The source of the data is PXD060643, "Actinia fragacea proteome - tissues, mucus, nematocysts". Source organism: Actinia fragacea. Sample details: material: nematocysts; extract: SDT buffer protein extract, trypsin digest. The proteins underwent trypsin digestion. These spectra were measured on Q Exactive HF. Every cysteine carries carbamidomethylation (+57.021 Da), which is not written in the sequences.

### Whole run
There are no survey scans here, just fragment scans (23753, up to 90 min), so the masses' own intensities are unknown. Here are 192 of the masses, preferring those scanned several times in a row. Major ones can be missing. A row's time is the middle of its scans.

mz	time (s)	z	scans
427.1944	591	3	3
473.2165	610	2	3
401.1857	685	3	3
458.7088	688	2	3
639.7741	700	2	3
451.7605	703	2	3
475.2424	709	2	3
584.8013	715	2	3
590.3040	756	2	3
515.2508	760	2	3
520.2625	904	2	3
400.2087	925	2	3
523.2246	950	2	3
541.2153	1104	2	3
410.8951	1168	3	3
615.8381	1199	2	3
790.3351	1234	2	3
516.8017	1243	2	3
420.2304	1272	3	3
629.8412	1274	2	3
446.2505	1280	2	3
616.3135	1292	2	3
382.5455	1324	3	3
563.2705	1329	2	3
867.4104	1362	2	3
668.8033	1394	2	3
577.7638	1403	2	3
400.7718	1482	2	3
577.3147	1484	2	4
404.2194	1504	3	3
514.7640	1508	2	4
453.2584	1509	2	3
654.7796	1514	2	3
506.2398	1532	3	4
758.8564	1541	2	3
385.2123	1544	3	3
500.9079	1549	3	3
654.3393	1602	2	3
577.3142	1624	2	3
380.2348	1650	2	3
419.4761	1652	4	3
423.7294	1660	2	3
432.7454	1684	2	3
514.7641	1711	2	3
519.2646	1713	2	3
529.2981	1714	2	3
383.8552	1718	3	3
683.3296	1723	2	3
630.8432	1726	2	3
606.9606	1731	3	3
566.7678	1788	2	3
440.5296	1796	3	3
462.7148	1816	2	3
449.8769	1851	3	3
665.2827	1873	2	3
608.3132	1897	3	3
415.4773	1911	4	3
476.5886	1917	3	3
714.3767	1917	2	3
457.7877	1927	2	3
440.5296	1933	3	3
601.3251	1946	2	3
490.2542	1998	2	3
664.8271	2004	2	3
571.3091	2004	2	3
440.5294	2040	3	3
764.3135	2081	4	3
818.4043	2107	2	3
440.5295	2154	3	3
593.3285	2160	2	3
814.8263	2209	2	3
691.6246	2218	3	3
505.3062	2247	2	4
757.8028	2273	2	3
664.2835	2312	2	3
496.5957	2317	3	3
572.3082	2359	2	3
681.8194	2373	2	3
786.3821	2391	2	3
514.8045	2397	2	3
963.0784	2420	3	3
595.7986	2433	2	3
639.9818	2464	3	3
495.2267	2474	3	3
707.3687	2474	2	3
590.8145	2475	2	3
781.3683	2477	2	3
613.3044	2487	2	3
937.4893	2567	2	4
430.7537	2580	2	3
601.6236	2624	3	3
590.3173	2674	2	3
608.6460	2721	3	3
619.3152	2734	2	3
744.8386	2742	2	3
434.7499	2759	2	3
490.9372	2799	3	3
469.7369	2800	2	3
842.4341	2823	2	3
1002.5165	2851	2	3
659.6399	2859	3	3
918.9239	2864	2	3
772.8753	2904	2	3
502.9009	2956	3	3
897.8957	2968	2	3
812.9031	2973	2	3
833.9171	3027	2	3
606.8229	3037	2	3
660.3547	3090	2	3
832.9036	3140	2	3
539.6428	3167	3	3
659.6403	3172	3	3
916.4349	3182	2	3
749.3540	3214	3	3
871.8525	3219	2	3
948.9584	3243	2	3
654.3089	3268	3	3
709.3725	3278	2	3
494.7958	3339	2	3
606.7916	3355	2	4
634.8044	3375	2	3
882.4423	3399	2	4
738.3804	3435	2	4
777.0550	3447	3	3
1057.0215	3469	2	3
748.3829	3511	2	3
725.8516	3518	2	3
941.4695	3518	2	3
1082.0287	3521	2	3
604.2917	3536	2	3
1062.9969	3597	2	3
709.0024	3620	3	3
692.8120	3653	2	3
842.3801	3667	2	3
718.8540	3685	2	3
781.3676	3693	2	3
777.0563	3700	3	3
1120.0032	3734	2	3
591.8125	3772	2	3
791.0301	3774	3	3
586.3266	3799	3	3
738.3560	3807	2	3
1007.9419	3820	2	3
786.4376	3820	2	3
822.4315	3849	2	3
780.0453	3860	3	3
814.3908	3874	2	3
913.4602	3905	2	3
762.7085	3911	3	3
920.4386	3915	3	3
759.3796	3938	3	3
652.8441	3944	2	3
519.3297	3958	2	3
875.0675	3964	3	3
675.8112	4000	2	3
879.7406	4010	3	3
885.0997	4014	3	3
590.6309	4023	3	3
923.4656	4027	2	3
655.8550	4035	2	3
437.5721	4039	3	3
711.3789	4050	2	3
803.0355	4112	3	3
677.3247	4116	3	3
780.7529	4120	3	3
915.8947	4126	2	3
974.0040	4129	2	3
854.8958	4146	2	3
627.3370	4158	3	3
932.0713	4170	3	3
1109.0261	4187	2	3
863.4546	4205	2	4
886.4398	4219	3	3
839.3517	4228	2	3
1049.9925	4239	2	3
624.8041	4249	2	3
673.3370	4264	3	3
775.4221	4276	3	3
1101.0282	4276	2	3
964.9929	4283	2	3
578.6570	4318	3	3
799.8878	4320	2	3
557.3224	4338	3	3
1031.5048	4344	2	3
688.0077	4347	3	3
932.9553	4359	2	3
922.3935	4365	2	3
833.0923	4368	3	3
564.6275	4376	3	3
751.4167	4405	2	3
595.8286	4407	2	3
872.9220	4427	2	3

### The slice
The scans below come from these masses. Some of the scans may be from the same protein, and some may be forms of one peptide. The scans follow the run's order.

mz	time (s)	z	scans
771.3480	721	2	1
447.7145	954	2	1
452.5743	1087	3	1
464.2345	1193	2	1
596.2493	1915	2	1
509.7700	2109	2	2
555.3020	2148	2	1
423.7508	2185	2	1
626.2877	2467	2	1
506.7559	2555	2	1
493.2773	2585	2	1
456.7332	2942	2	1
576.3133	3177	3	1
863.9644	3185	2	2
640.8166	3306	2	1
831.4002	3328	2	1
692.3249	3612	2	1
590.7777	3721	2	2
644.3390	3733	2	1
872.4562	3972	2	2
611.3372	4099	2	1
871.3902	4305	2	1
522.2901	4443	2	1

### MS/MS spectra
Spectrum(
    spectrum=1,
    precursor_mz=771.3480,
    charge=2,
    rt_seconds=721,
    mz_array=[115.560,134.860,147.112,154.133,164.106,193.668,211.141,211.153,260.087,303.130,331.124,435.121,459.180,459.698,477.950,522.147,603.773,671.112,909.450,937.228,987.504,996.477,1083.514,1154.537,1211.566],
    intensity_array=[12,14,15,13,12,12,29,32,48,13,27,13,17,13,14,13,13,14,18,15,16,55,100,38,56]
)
Sequence: no reliable match

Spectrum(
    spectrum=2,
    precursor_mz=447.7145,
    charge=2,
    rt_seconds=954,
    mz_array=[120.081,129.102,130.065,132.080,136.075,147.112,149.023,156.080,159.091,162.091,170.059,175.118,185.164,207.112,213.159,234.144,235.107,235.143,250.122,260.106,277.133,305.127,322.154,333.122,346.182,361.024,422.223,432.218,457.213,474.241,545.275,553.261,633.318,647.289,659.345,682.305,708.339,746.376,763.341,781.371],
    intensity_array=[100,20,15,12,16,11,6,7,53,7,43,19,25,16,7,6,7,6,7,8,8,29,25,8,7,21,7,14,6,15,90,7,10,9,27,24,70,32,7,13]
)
Sequence: WYAQNGR
How sure: near certain, 99%
Close rivals: none close
Matched peaks: [(136.075, "immonium Y"), (159.091, "immonium W"), (175.118, "y1+"), (322.154, "a2+"), (346.182, "y3+"), (457.213, "y4-NH3+"), (474.241, "y4+"), (545.275, "y5+"), (708.339, "y6+")]
Apparently also in the isolation window: IVEMSTSK [z=2] - y1+ 147.112, b2+ 213.159, y2+ 234.144, y4+ 422.223, y5+ 553.261, y6+ 682.305, y7+ 781.371

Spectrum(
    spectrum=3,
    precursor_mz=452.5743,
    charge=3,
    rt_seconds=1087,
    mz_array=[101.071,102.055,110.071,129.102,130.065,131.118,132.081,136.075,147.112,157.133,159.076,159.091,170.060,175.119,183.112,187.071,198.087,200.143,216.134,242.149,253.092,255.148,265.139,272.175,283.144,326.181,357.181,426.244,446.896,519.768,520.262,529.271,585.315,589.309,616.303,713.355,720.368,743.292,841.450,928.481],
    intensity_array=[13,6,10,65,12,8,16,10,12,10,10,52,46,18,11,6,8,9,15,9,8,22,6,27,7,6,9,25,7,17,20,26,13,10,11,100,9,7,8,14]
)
Sequence: none found

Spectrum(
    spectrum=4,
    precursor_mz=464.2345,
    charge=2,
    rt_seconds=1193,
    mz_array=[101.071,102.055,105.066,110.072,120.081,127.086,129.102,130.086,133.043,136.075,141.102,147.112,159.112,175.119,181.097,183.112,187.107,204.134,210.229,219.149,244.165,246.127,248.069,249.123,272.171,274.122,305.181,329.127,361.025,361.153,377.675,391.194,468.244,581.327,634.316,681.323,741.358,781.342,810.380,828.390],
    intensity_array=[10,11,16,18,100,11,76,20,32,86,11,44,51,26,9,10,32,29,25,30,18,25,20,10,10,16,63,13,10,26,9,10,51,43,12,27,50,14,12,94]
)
Sequence: VSCLYTGK
How sure: near certain, 99%
Close rivals: none close
Matched peaks: [(129.102, "y1-H2O+"), (130.086, "y1-NH3+"), (133.043, "immonium C(cam)"), (136.075, "immonium Y"), (147.112, "y1+"), (159.112, "a2+"), (187.107, "b2+"), (204.134, "y2+"), (246.127, "internal CL-CO"), (248.069, "internal SC"), (274.122, "internal CL"), (305.181, "y3+"), (329.127, "b3-H2O+"), (361.153, "internal SCL"), (468.244, "y4+"), (581.327, "y5+"), (741.358, "y6+"), (810.380, "y7-H2O+"), (828.390, "y7+")]

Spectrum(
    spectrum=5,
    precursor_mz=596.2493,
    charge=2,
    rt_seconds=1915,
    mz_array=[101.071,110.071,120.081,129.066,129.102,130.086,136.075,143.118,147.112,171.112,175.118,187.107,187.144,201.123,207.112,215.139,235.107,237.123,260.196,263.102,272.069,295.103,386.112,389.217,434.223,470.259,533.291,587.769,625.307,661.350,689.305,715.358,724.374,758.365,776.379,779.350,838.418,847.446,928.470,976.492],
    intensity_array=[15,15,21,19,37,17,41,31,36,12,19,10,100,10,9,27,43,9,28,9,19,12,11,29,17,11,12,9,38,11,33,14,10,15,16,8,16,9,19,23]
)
Sequence: ECNVGFM[Oxidation]YR
How sure: very likely, 90%
Close rivals: none close
Matched peaks: [(120.081, "immonium F"), (136.075, "immonium Y"), (175.118, "y1+"), (272.069, "b2-H2O+"), (386.112, "b3-H2O+"), (625.307, "y5-CH4SO+"), (689.305, "y5+"), (724.374, "y6-CH4SO+"), (838.418, "y7-CH4SO+")]

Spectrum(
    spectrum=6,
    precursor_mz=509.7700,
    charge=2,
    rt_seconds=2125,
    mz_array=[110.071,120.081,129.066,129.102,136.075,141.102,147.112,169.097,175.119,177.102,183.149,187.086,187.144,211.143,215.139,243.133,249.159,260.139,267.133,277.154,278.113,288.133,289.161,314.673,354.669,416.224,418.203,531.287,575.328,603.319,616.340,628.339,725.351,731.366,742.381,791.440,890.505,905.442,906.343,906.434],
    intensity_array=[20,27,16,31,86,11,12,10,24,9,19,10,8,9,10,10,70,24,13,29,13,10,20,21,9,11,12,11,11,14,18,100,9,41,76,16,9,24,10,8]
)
Sequence: IYNPIENR
How sure: near certain, 99%
Close rivals: none close
Matched peaks: [(136.075, "immonium Y"), (175.119, "y1+"), (183.149, "internal PI-CO"), (211.143, "internal PI"), (215.139, "internal IE-CO"), (243.133, "internal IE"), (249.159, "a2+"), (277.154, "b2+"), (278.113, "internal YN"), (289.161, "y2+"), (314.673, "y5++"), (418.203, "y3+"), (531.287, "y4+"), (628.339, "y5+"), (725.351, "y6-NH3+"), (742.381, "y6+"), (905.442, "y7+")]

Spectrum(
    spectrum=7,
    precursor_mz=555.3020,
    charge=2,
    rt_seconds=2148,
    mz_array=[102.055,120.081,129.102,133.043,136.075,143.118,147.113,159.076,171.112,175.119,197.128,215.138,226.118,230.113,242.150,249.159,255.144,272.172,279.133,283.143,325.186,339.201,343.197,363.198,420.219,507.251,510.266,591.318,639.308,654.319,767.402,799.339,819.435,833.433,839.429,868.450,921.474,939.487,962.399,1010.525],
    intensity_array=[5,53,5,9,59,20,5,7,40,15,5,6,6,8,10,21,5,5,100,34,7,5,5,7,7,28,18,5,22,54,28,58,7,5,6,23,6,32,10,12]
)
Sequence: VAATLFSSSAR
How sure: near certain, 99%
Close rivals: none close
Matched peaks: [(120.081, "immonium F"), (143.118, "a2+"), (159.076, "internal SA"), (171.112, "b2+"), (175.119, "y1+"), (197.128, "internal TL-H2O"), (215.138, "internal TL"), (242.150, "b3+"), (325.186, "b4-H2O+"), (343.197, "b4+"), (420.219, "y4+"), (507.251, "y5+"), (654.319, "y6+"), (767.402, "y7+"), (868.450, "y8+"), (921.474, "y9-H2O+"), (939.487, "y9+"), (1010.525, "y10+")]

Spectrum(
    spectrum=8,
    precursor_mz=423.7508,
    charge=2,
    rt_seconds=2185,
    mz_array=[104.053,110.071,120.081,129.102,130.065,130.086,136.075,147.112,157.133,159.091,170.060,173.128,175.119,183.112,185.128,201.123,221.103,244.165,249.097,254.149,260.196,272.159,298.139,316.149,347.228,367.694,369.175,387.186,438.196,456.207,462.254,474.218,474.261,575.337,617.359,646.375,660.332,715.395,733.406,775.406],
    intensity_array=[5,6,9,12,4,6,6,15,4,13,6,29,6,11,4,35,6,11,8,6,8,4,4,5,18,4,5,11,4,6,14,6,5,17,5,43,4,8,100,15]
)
Sequence: ISALDSLK
How sure: near certain, 99%
Close rivals: none close
Matched peaks: [(129.102, "y1-H2O+"), (130.086, "y1-NH3+"), (147.112, "y1+"), (157.133, "internal AL-CO"), (173.128, "a2+"), (183.112, "b2-H2O+"), (185.128, "internal AL"), (201.123, "b2+"), (244.165, "a3+"), (254.149, "b3-H2O+"), (260.196, "y2+"), (272.159, "b3+"), (298.139, "internal LDS-H2O"), (316.149, "internal LDS"), (347.228, "y3+"), (387.186, "internal SALD"), (462.254, "y4+"), (575.337, "y5+"), (646.375, "y6+"), (715.395, "y7-H2O+"), (733.406, "y7+")]

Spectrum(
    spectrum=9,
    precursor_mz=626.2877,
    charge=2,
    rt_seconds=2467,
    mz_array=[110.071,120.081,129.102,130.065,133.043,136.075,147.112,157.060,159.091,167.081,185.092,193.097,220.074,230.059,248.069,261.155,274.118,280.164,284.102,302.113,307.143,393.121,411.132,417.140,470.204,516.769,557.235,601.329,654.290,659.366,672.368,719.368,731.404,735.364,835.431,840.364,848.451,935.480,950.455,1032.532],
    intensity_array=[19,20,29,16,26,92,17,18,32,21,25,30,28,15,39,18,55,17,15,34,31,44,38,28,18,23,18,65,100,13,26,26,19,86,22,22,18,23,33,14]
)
Sequence: DWDYAPSGVNK
How sure: near certain, 99%
Close rivals: none close
Matched peaks: [(129.102, "y1-H2O+"), (136.075, "immonium Y"), (147.112, "y1+"), (159.091, "immonium W"), (261.155, "y2+"), (274.118, "a2+"), (284.102, "b2-H2O+"), (302.113, "b2+"), (417.140, "b3+"), (601.329, "y6+"), (672.368, "y7+"), (835.431, "y8+"), (950.455, "y9+")]
Apparently also in the isolation window: GYPSLPEYQAK [z=2] - y6+ 735.364, y7+ 848.451, y8+ 935.480, y9+ 1032.532

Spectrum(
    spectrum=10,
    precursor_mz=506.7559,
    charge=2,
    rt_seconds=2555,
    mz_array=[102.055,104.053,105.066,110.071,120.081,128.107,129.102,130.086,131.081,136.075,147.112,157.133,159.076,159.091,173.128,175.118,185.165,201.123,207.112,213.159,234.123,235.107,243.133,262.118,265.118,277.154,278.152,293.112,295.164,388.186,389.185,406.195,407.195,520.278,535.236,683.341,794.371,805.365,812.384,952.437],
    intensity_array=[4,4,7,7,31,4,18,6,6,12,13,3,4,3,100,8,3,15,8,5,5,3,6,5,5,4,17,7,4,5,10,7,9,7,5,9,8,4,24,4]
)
Sequence: SIEYLEMK
How sure: near certain, 99%
Close rivals: none close
Matched peaks: [(102.055, "immonium E"), (104.053, "immonium M"), (129.102, "y1-H2O+"), (130.086, "y1-NH3+"), (136.075, "immonium Y"), (147.112, "y1+"), (173.128, "a2+"), (201.123, "b2+"), (243.133, "internal IE"), (265.118, "internal EY-CO"), (277.154, "internal YL"), (278.152, "y2+"), (293.112, "internal EY"), (388.186, "internal IEY-H2O"), (389.185, "y3-H2O+"), (406.195, "internal IEY"), (407.195, "y3+"), (520.278, "y4+"), (535.236, "internal EYLE"), (683.341, "y5+"), (794.371, "y6-H2O+"), (812.384, "y6+")]

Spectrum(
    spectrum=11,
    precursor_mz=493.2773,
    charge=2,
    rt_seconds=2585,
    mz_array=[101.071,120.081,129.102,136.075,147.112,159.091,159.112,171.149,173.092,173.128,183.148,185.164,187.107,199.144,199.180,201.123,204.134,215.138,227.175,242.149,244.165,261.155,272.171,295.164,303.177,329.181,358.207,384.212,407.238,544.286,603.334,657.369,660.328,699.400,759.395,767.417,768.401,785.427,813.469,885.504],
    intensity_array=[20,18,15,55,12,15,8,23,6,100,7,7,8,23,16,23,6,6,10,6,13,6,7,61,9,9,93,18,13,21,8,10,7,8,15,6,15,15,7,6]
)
Sequence: TVQLWPGGK
How sure: near certain, 99%
Close rivals: none close
Matched peaks: [(101.071, "immonium Q"), (129.102, "y1-H2O+"), (147.112, "y1+"), (159.091, "immonium W"), (173.128, "a2+"), (187.107, "y2-NH3+"), (201.123, "b2+"), (204.134, "y2+"), (242.149, "internal QL"), (261.155, "y3+"), (329.181, "b3+"), (358.207, "y4+"), (544.286, "y5+"), (657.369, "y6+"), (768.401, "y7-NH3+"), (785.427, "y7+")]

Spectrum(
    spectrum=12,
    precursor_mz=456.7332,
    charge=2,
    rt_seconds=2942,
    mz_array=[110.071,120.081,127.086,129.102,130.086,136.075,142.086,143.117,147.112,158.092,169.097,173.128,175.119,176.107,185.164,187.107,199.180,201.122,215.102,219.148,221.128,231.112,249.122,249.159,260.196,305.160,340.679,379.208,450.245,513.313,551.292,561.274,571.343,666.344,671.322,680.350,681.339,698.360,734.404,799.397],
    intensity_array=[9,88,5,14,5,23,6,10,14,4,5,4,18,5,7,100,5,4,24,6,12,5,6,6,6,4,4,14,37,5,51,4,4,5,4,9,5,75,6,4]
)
Sequence: DVFTAGFR
How sure: near certain, 99%
Close rivals: none close
Matched peaks: [(120.081, "immonium F"), (158.092, "y1-NH3+"), (175.119, "y1+"), (187.107, "a2+"), (215.102, "b2+"), (221.128, "internal FT-CO"), (231.112, "internal FT-H2O"), (249.122, "internal FT"), (305.160, "y2-NH3+"), (340.679, "y6-H2O++"), (379.208, "y3+"), (450.245, "y4+"), (551.292, "y5+"), (680.350, "y6-H2O+"), (681.339, "y6-NH3+"), (698.360, "y6+")]

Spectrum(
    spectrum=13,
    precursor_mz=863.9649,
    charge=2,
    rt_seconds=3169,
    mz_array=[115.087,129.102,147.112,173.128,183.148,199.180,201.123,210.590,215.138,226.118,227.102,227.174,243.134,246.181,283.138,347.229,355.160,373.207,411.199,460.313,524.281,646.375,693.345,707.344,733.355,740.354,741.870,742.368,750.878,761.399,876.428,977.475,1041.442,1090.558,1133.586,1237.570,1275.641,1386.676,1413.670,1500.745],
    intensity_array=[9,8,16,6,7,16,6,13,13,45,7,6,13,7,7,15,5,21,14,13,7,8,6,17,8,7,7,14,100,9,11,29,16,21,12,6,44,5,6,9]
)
Sequence: LLPQGQLTDDADITVK
How sure: near certain, 99%
Close rivals: none close
Matched peaks: [(129.102, "y1-H2O+"), (147.112, "y1+"), (173.128, "internal TV-CO"), (199.180, "a2+"), (201.123, "internal TV"), (215.138, "internal LT"), (226.118, "internal PQ"), (227.174, "b2+"), (246.181, "y2+"), (283.138, "internal PQG"), (347.229, "y3+"), (411.199, "internal PQGQ"), (460.313, "y4+"), (524.281, "internal PQGQL"), (646.375, "y6+"), (693.345, "y13-H2O++"), (741.870, "y14-H2O++"), (742.368, "y14-NH3++"), (750.878, "y14++"), (761.399, "y7+"), (876.428, "y8+"), (977.475, "y9+"), (1090.558, "y10+"), (1275.641, "y12+"), (1386.676, "y13-NH3+"), (1500.745, "y14+")]

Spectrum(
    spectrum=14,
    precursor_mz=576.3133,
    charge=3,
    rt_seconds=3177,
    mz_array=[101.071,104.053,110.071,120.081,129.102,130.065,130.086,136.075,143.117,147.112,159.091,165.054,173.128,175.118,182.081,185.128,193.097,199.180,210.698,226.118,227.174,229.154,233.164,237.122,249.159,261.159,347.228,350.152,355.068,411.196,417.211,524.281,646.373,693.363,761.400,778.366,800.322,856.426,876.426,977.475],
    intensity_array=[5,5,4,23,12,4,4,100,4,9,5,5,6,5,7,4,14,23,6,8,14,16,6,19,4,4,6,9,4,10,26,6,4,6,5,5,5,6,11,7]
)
The same neutral mass as scan 13, at another charge and at about the same time. Recurring here: scan 13's b2+, y1+, y3+, y6+, y7+, y8+ and y9+.
Sequence: LLPQGQLTDDADITVK
How sure: very likely, 90%
Close rivals: none close
Matched peaks: [(101.071, "immonium Q"), (129.102, "y1-H2O+"), (130.086, "y1-NH3+"), (147.112, "y1+"), (199.180, "a2+"), (227.174, "b2+"), (229.154, "y2-NH3+"), (347.228, "y3+"), (411.196, "internal PQGQ"), (524.281, "internal PQGQL"), (646.373, "y6+"), (761.400, "y7+"), (876.426, "y8+"), (977.475, "y9+")]

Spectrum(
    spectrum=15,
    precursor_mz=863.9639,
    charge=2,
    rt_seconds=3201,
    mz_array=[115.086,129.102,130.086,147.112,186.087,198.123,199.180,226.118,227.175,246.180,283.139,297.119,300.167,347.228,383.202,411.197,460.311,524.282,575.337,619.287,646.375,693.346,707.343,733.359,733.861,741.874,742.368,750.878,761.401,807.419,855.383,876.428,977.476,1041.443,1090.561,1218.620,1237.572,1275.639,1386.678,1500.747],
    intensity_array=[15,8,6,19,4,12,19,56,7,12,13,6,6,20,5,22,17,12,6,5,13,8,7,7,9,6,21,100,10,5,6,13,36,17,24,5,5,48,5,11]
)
The same precursor as scan 13. Recurring here: scan 13's y6+, y7+, y8+, y9+, y10+, y12+, y14+ and y14++.
Sequence: LLPQGQLTDDADITVK
How sure: near certain, 99%
Close rivals: none close
Matched peaks: [(129.102, "y1-H2O+"), (130.086, "y1-NH3+"), (147.112, "y1+"), (186.087, "internal QG"), (198.123, "internal PQ-CO"), (199.180, "a2+"), (226.118, "internal PQ"), (227.175, "b2+"), (246.180, "y2+"), (283.139, "internal PQG"), (347.228, "y3+"), (411.197, "internal PQGQ"), (460.311, "y4+"), (524.282, "internal PQGQL"), (575.337, "y5+"), (646.375, "y6+"), (693.346, "y13-H2O++"), (741.874, "y14-H2O++"), (742.368, "y14-NH3++"), (750.878, "y14++"), (761.401, "y7+"), (807.419, "y15++"), (876.428, "y8+"), (977.476, "y9+"), (1090.561, "y10+"), (1218.620, "y11+"), (1275.639, "y12+"), (1386.678, "y13-NH3+"), (1500.747, "y14+")]

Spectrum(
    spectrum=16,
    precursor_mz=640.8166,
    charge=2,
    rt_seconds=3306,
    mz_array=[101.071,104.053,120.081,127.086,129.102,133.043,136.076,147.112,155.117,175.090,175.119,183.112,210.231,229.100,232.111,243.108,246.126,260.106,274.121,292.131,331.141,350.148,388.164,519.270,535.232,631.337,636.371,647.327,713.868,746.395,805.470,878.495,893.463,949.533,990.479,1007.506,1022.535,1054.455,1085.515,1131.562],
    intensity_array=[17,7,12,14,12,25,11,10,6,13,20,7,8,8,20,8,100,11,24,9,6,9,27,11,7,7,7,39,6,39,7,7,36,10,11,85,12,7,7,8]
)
Sequence: CLNFVQNMVR
How sure: near certain, 99%
Close rivals: none close
Matched peaks: [(101.071, "immonium Q"), (104.053, "immonium M"), (120.081, "immonium F"), (133.043, "a1+"), (175.119, "y1+"), (243.108, "internal QN"), (246.126, "a2+"), (274.121, "b2+"), (388.164, "b3+"), (519.270, "y4+"), (535.232, "b4+"), (647.327, "y5+"), (746.395, "y6+"), (893.463, "y7+"), (990.479, "y8-NH3+"), (1007.506, "y8+")]

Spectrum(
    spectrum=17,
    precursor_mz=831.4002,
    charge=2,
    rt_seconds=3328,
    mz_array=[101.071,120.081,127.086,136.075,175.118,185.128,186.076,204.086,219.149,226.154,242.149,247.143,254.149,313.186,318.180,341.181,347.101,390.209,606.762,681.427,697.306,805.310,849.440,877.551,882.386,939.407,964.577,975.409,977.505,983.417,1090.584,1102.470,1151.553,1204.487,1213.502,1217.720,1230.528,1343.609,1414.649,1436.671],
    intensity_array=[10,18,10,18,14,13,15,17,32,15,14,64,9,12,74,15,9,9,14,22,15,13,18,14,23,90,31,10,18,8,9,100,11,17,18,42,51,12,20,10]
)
Sequence: VFALQYGGQCFSGAR at M+1
How sure: near certain, 99%
Close rivals: none close
Matched peaks: [(101.071, "immonium Q"), (120.081, "immonium F"), (136.075, "immonium Y"), (175.118, "y1+"), (185.128, "internal AL"), (219.149, "a2+"), (242.149, "internal LQ"), (247.143, "b2+"), (313.186, "internal ALQ"), (318.180, "b3+"), (390.209, "y4+"), (606.762, "y11-H2O++"), (697.306, "y6+"), (882.386, "y8+"), (939.407, "y9+"), (1102.470, "y10+"), (1213.502, "y11-NH3+"), (1230.528, "y11+"), (1343.609, "y12+"), (1414.649, "y13+")]

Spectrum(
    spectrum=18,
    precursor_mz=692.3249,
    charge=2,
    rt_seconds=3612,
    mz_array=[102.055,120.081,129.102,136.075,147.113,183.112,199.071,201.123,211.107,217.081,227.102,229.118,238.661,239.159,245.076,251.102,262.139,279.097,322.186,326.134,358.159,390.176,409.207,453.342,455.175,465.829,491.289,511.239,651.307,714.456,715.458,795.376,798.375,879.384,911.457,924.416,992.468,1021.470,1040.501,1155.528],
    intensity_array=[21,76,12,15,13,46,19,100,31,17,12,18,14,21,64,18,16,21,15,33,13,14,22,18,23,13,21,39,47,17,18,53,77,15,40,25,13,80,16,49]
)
Sequence: DYLLSEEPDFR
How sure: very likely, 90%
Close rivals: none close
Matched peaks: [(102.055, "immonium E"), (120.081, "immonium F"), (136.075, "immonium Y"), (251.102, "a2+"), (279.097, "b2+"), (322.186, "y2+"), (879.384, "y7+"), (992.468, "y8+")]

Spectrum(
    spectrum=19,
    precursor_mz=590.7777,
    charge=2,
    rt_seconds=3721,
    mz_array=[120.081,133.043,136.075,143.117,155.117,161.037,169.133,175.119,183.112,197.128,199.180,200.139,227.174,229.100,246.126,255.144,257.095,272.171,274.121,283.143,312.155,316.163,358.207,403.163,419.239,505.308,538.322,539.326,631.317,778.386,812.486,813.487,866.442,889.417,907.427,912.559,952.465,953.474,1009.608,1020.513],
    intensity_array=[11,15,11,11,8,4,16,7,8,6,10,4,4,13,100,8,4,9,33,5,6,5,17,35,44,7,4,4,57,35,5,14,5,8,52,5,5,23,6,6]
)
Sequence: unknown

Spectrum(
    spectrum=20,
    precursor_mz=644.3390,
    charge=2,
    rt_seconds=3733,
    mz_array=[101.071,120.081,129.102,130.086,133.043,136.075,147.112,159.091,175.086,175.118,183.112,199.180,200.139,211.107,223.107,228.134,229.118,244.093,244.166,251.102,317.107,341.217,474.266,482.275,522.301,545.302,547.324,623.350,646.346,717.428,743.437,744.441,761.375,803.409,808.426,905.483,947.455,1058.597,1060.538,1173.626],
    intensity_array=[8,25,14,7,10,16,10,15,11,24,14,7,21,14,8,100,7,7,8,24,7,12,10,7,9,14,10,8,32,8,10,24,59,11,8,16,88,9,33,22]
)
Sequence: LNIWDTAGLER
How sure: near certain, 99%
Close rivals: none close
Matched peaks: [(159.091, "immonium W"), (175.118, "y1+"), (200.139, "a2+"), (211.107, "b2-NH3+"), (228.134, "b2+"), (341.217, "b3+"), (474.266, "y4+"), (545.302, "y5+"), (646.346, "y6+"), (761.375, "y7+"), (947.455, "y8+"), (1060.538, "y9+")]

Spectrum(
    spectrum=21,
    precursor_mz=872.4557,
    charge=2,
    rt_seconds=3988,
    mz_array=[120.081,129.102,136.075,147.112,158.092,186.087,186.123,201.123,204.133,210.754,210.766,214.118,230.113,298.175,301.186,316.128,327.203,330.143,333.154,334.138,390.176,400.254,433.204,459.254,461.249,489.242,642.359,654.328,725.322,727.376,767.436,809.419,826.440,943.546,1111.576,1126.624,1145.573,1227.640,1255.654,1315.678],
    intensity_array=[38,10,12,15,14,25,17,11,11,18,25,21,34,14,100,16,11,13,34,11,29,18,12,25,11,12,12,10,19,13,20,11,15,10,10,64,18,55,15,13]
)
Sequence: NAFGVEPSPANFIVPGK
How sure: near certain, 99%
Close rivals: none close
Matched peaks: [(120.081, "immonium F"), (129.102, "y1-H2O+"), (147.112, "y1+"), (158.092, "a2+"), (186.087, "b2+"), (186.123, "y2-H2O+"), (204.133, "y2+"), (301.186, "y3+"), (316.128, "b3-NH3+"), (333.154, "b3+"), (390.176, "b4+"), (400.254, "y4+"), (433.204, "internal FGVE"), (461.249, "a5+"), (489.242, "b5+"), (642.359, "internal PANFIV"), (1126.624, "y11+"), (1255.654, "y12+")]

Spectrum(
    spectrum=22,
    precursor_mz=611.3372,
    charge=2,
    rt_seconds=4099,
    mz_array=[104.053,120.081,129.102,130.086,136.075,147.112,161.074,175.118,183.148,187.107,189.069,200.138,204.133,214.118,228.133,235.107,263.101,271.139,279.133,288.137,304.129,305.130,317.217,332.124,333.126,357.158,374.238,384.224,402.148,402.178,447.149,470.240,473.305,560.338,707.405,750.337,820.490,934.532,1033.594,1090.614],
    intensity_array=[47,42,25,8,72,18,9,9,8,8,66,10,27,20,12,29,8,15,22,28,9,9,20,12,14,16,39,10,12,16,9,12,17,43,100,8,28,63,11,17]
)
Sequence: MGVNIFSVGLGK
How sure: near certain, 99%
Close rivals: none close
Matched peaks: [(104.053, "immonium M"), (120.081, "immonium F"), (129.102, "y1-H2O+"), (130.086, "y1-NH3+"), (147.112, "y1+"), (161.074, "a2+"), (187.107, "y2-NH3+"), (189.069, "b2+"), (200.138, "internal NI-CO"), (204.133, "y2+"), (214.118, "internal VN"), (228.133, "internal NI"), (235.107, "internal FS"), (271.139, "internal GVN"), (288.137, "b3+"), (317.217, "y3+"), (374.238, "y4+"), (384.224, "internal GVNI"), (402.178, "b4+"), (473.305, "y5+"), (560.338, "y6+"), (707.405, "y7+"), (820.490, "y8+"), (934.532, "y9+"), (1033.594, "y10+"), (1090.614, "y11+")]

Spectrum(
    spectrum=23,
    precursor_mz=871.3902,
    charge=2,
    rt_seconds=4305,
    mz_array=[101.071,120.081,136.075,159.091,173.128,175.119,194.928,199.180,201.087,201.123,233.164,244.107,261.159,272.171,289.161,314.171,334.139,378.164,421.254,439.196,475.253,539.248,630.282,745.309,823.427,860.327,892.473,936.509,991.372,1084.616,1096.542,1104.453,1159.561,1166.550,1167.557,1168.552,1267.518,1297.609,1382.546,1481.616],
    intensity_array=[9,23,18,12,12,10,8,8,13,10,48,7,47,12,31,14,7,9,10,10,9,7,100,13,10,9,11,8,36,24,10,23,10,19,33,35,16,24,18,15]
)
Sequence: FIVDYLMDDPEDNR
How sure: near certain, 99%
Close rivals: none close
Matched peaks: [(120.081, "immonium F"), (136.075, "immonium Y"), (175.119, "y1+"), (233.164, "a2+"), (261.159, "b2+"), (289.161, "y2+"), (378.164, "internal VDY"), (475.253, "b4+"), (630.282, "y5+"), (745.309, "y6+"), (860.327, "y7+"), (991.372, "y8+"), (1104.453, "y9+"), (1267.518, "y10+"), (1382.546, "y11+"), (1481.616, "y12+")]

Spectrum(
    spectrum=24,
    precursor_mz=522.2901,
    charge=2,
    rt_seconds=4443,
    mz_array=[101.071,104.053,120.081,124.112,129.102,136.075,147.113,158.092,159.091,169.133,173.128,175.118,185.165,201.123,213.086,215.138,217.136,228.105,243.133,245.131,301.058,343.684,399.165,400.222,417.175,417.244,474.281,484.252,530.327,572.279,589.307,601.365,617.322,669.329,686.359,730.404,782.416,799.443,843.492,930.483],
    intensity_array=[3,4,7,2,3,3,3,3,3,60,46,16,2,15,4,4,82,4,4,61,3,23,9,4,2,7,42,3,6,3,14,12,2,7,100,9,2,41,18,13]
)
Sequence: LMLPDWLR
How sure: near certain, 99%
Close rivals: none close
Matched peaks: [(104.053, "immonium M"), (158.092, "y1-NH3+"), (159.091, "immonium W"), (175.118, "y1+"), (213.086, "internal PD"), (217.136, "a2+"), (245.131, "b2+"), (343.684, "y5++"), (399.165, "internal PDW"), (400.222, "y6++"), (474.281, "y3+"), (572.279, "y4-NH3+"), (589.307, "y4+"), (669.329, "y5-NH3+"), (686.359, "y5+"), (782.416, "y6-NH3+"), (799.443, "y6+"), (930.483, "y7+")]
Apparently also in the isolation window: TVLEALGNVK [z=2] - y1+ 147.113, b2+ 201.123, y4+ 417.244, y5+ 530.327, y6+ 601.365, y7+ 730.404, y8+ 843.492

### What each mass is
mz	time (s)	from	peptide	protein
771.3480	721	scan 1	unlabelled	-
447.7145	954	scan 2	WYAQNGR	Metalloendopeptidase (A0A6P8J4F4)
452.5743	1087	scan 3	unlabelled	-
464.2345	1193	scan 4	VSCLYTGK	peptidylprolyl isomerase (A0A6P8ISL5)
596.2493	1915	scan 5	ECNVGFM[Oxidation]YR	Metalloendopeptidase (A0A6P8J4F4)
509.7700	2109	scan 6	IYNPIENR	Metalloendopeptidase (A0A6P8J4F4)
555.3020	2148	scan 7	VAATLFSSSAR	Uncharacterized protein LOC116289846 isoform X1 (A0A6P8HAK7)
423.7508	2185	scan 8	ISALDSLK	Metalloendopeptidase (A0A6P8J4F4)
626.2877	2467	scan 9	DWDYAPSGVNK	Hephaestin-like protein isoform X1 (A0A6P8J5W3)
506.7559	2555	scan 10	SIEYLEMK	Cytochrome c oxidase subunit (A0A6P8HS29)
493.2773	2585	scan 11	TVQLWPGGK	Metalloendopeptidase (A0A6P8J4F4)
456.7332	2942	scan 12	DVFTAGFR	Uncharacterized protein LOC116289846 isoform X1 (A0A6P8HAK7)
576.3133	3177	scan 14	LLPQGQLTDDADITVK	Uncharacterized protein LOC116292101 (A0A6P8HFM3)
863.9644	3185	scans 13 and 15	LLPQGQLTDDADITVK	Uncharacterized protein LOC116292101 (A0A6P8HFM3)
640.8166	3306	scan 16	CLNFVQNMVR	Uncharacterized protein LOC116289846 isoform X1 (A0A6P8HAK7)
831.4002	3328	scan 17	VFALQYGGQCFSGAR at M+1	Uncharacterized protein LOC116289846 isoform X1 (A0A6P8HAK7)
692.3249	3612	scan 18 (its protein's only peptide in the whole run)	DYLLSEEPDFR	Anoctamin (A0A6P8J5Z0) (rests on one peptide)
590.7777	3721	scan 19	unlabelled	-
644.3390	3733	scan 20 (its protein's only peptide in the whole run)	LNIWDTAGLER	Ras-related protein Rab-18-B-like (A0A6P8IGB5) (rests on one peptide)
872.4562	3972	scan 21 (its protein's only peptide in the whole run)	NAFGVEPSPANFIVPGK	Glutathione hydrolase 1 proenzyme-like (A0A6P8H4U7) (rests on one peptide)
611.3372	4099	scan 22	MGVNIFSVGLGK	Uncharacterized protein LOC116289846 isoform X1 (A0A6P8HAK7)
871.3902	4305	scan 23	FIVDYLMDDPEDNR	Cytochrome c oxidase subunit (A0A6P8HS29)
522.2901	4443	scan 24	LMLPDWLR	Uncharacterized protein LOC116292101 (A0A6P8HFM3)

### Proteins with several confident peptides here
- Scans 2, 5, 6, 8 and 11: 5 peptides of Metalloendopeptidase (LOC116308605, A0A6P8J4F4, Actinia tenebrosa). These scans cover residues 38-46, 212-219, 380-388, 487-494 and 531-537 of its 553 residues.
- Scans 7, 12, 16, 17 and 22: 5 peptides of Uncharacterized protein LOC116289846 isoform X1 (LOC116289846, A0A6P8HAK7, Actinia tenebrosa). These scans cover residues 275-284, 295-305, 794-805, 1017-1024 and 1104-1118 of its 1900 residues.
- Scans 10 and 23: 2 peptides of Cytochrome c oxidase subunit (LOC116292349, A0A6P8HS29, Actinia tenebrosa). These scans cover residues 140-153 and 167-174 of its 204 residues.
- Scans 13, 14, 15 and 24: 2 peptides of Uncharacterized protein LOC116292101 (LOC116292101, A0A6P8HFM3, Actinia tenebrosa). These scans cover residues 16-23 and 56-71 of its 220 residues.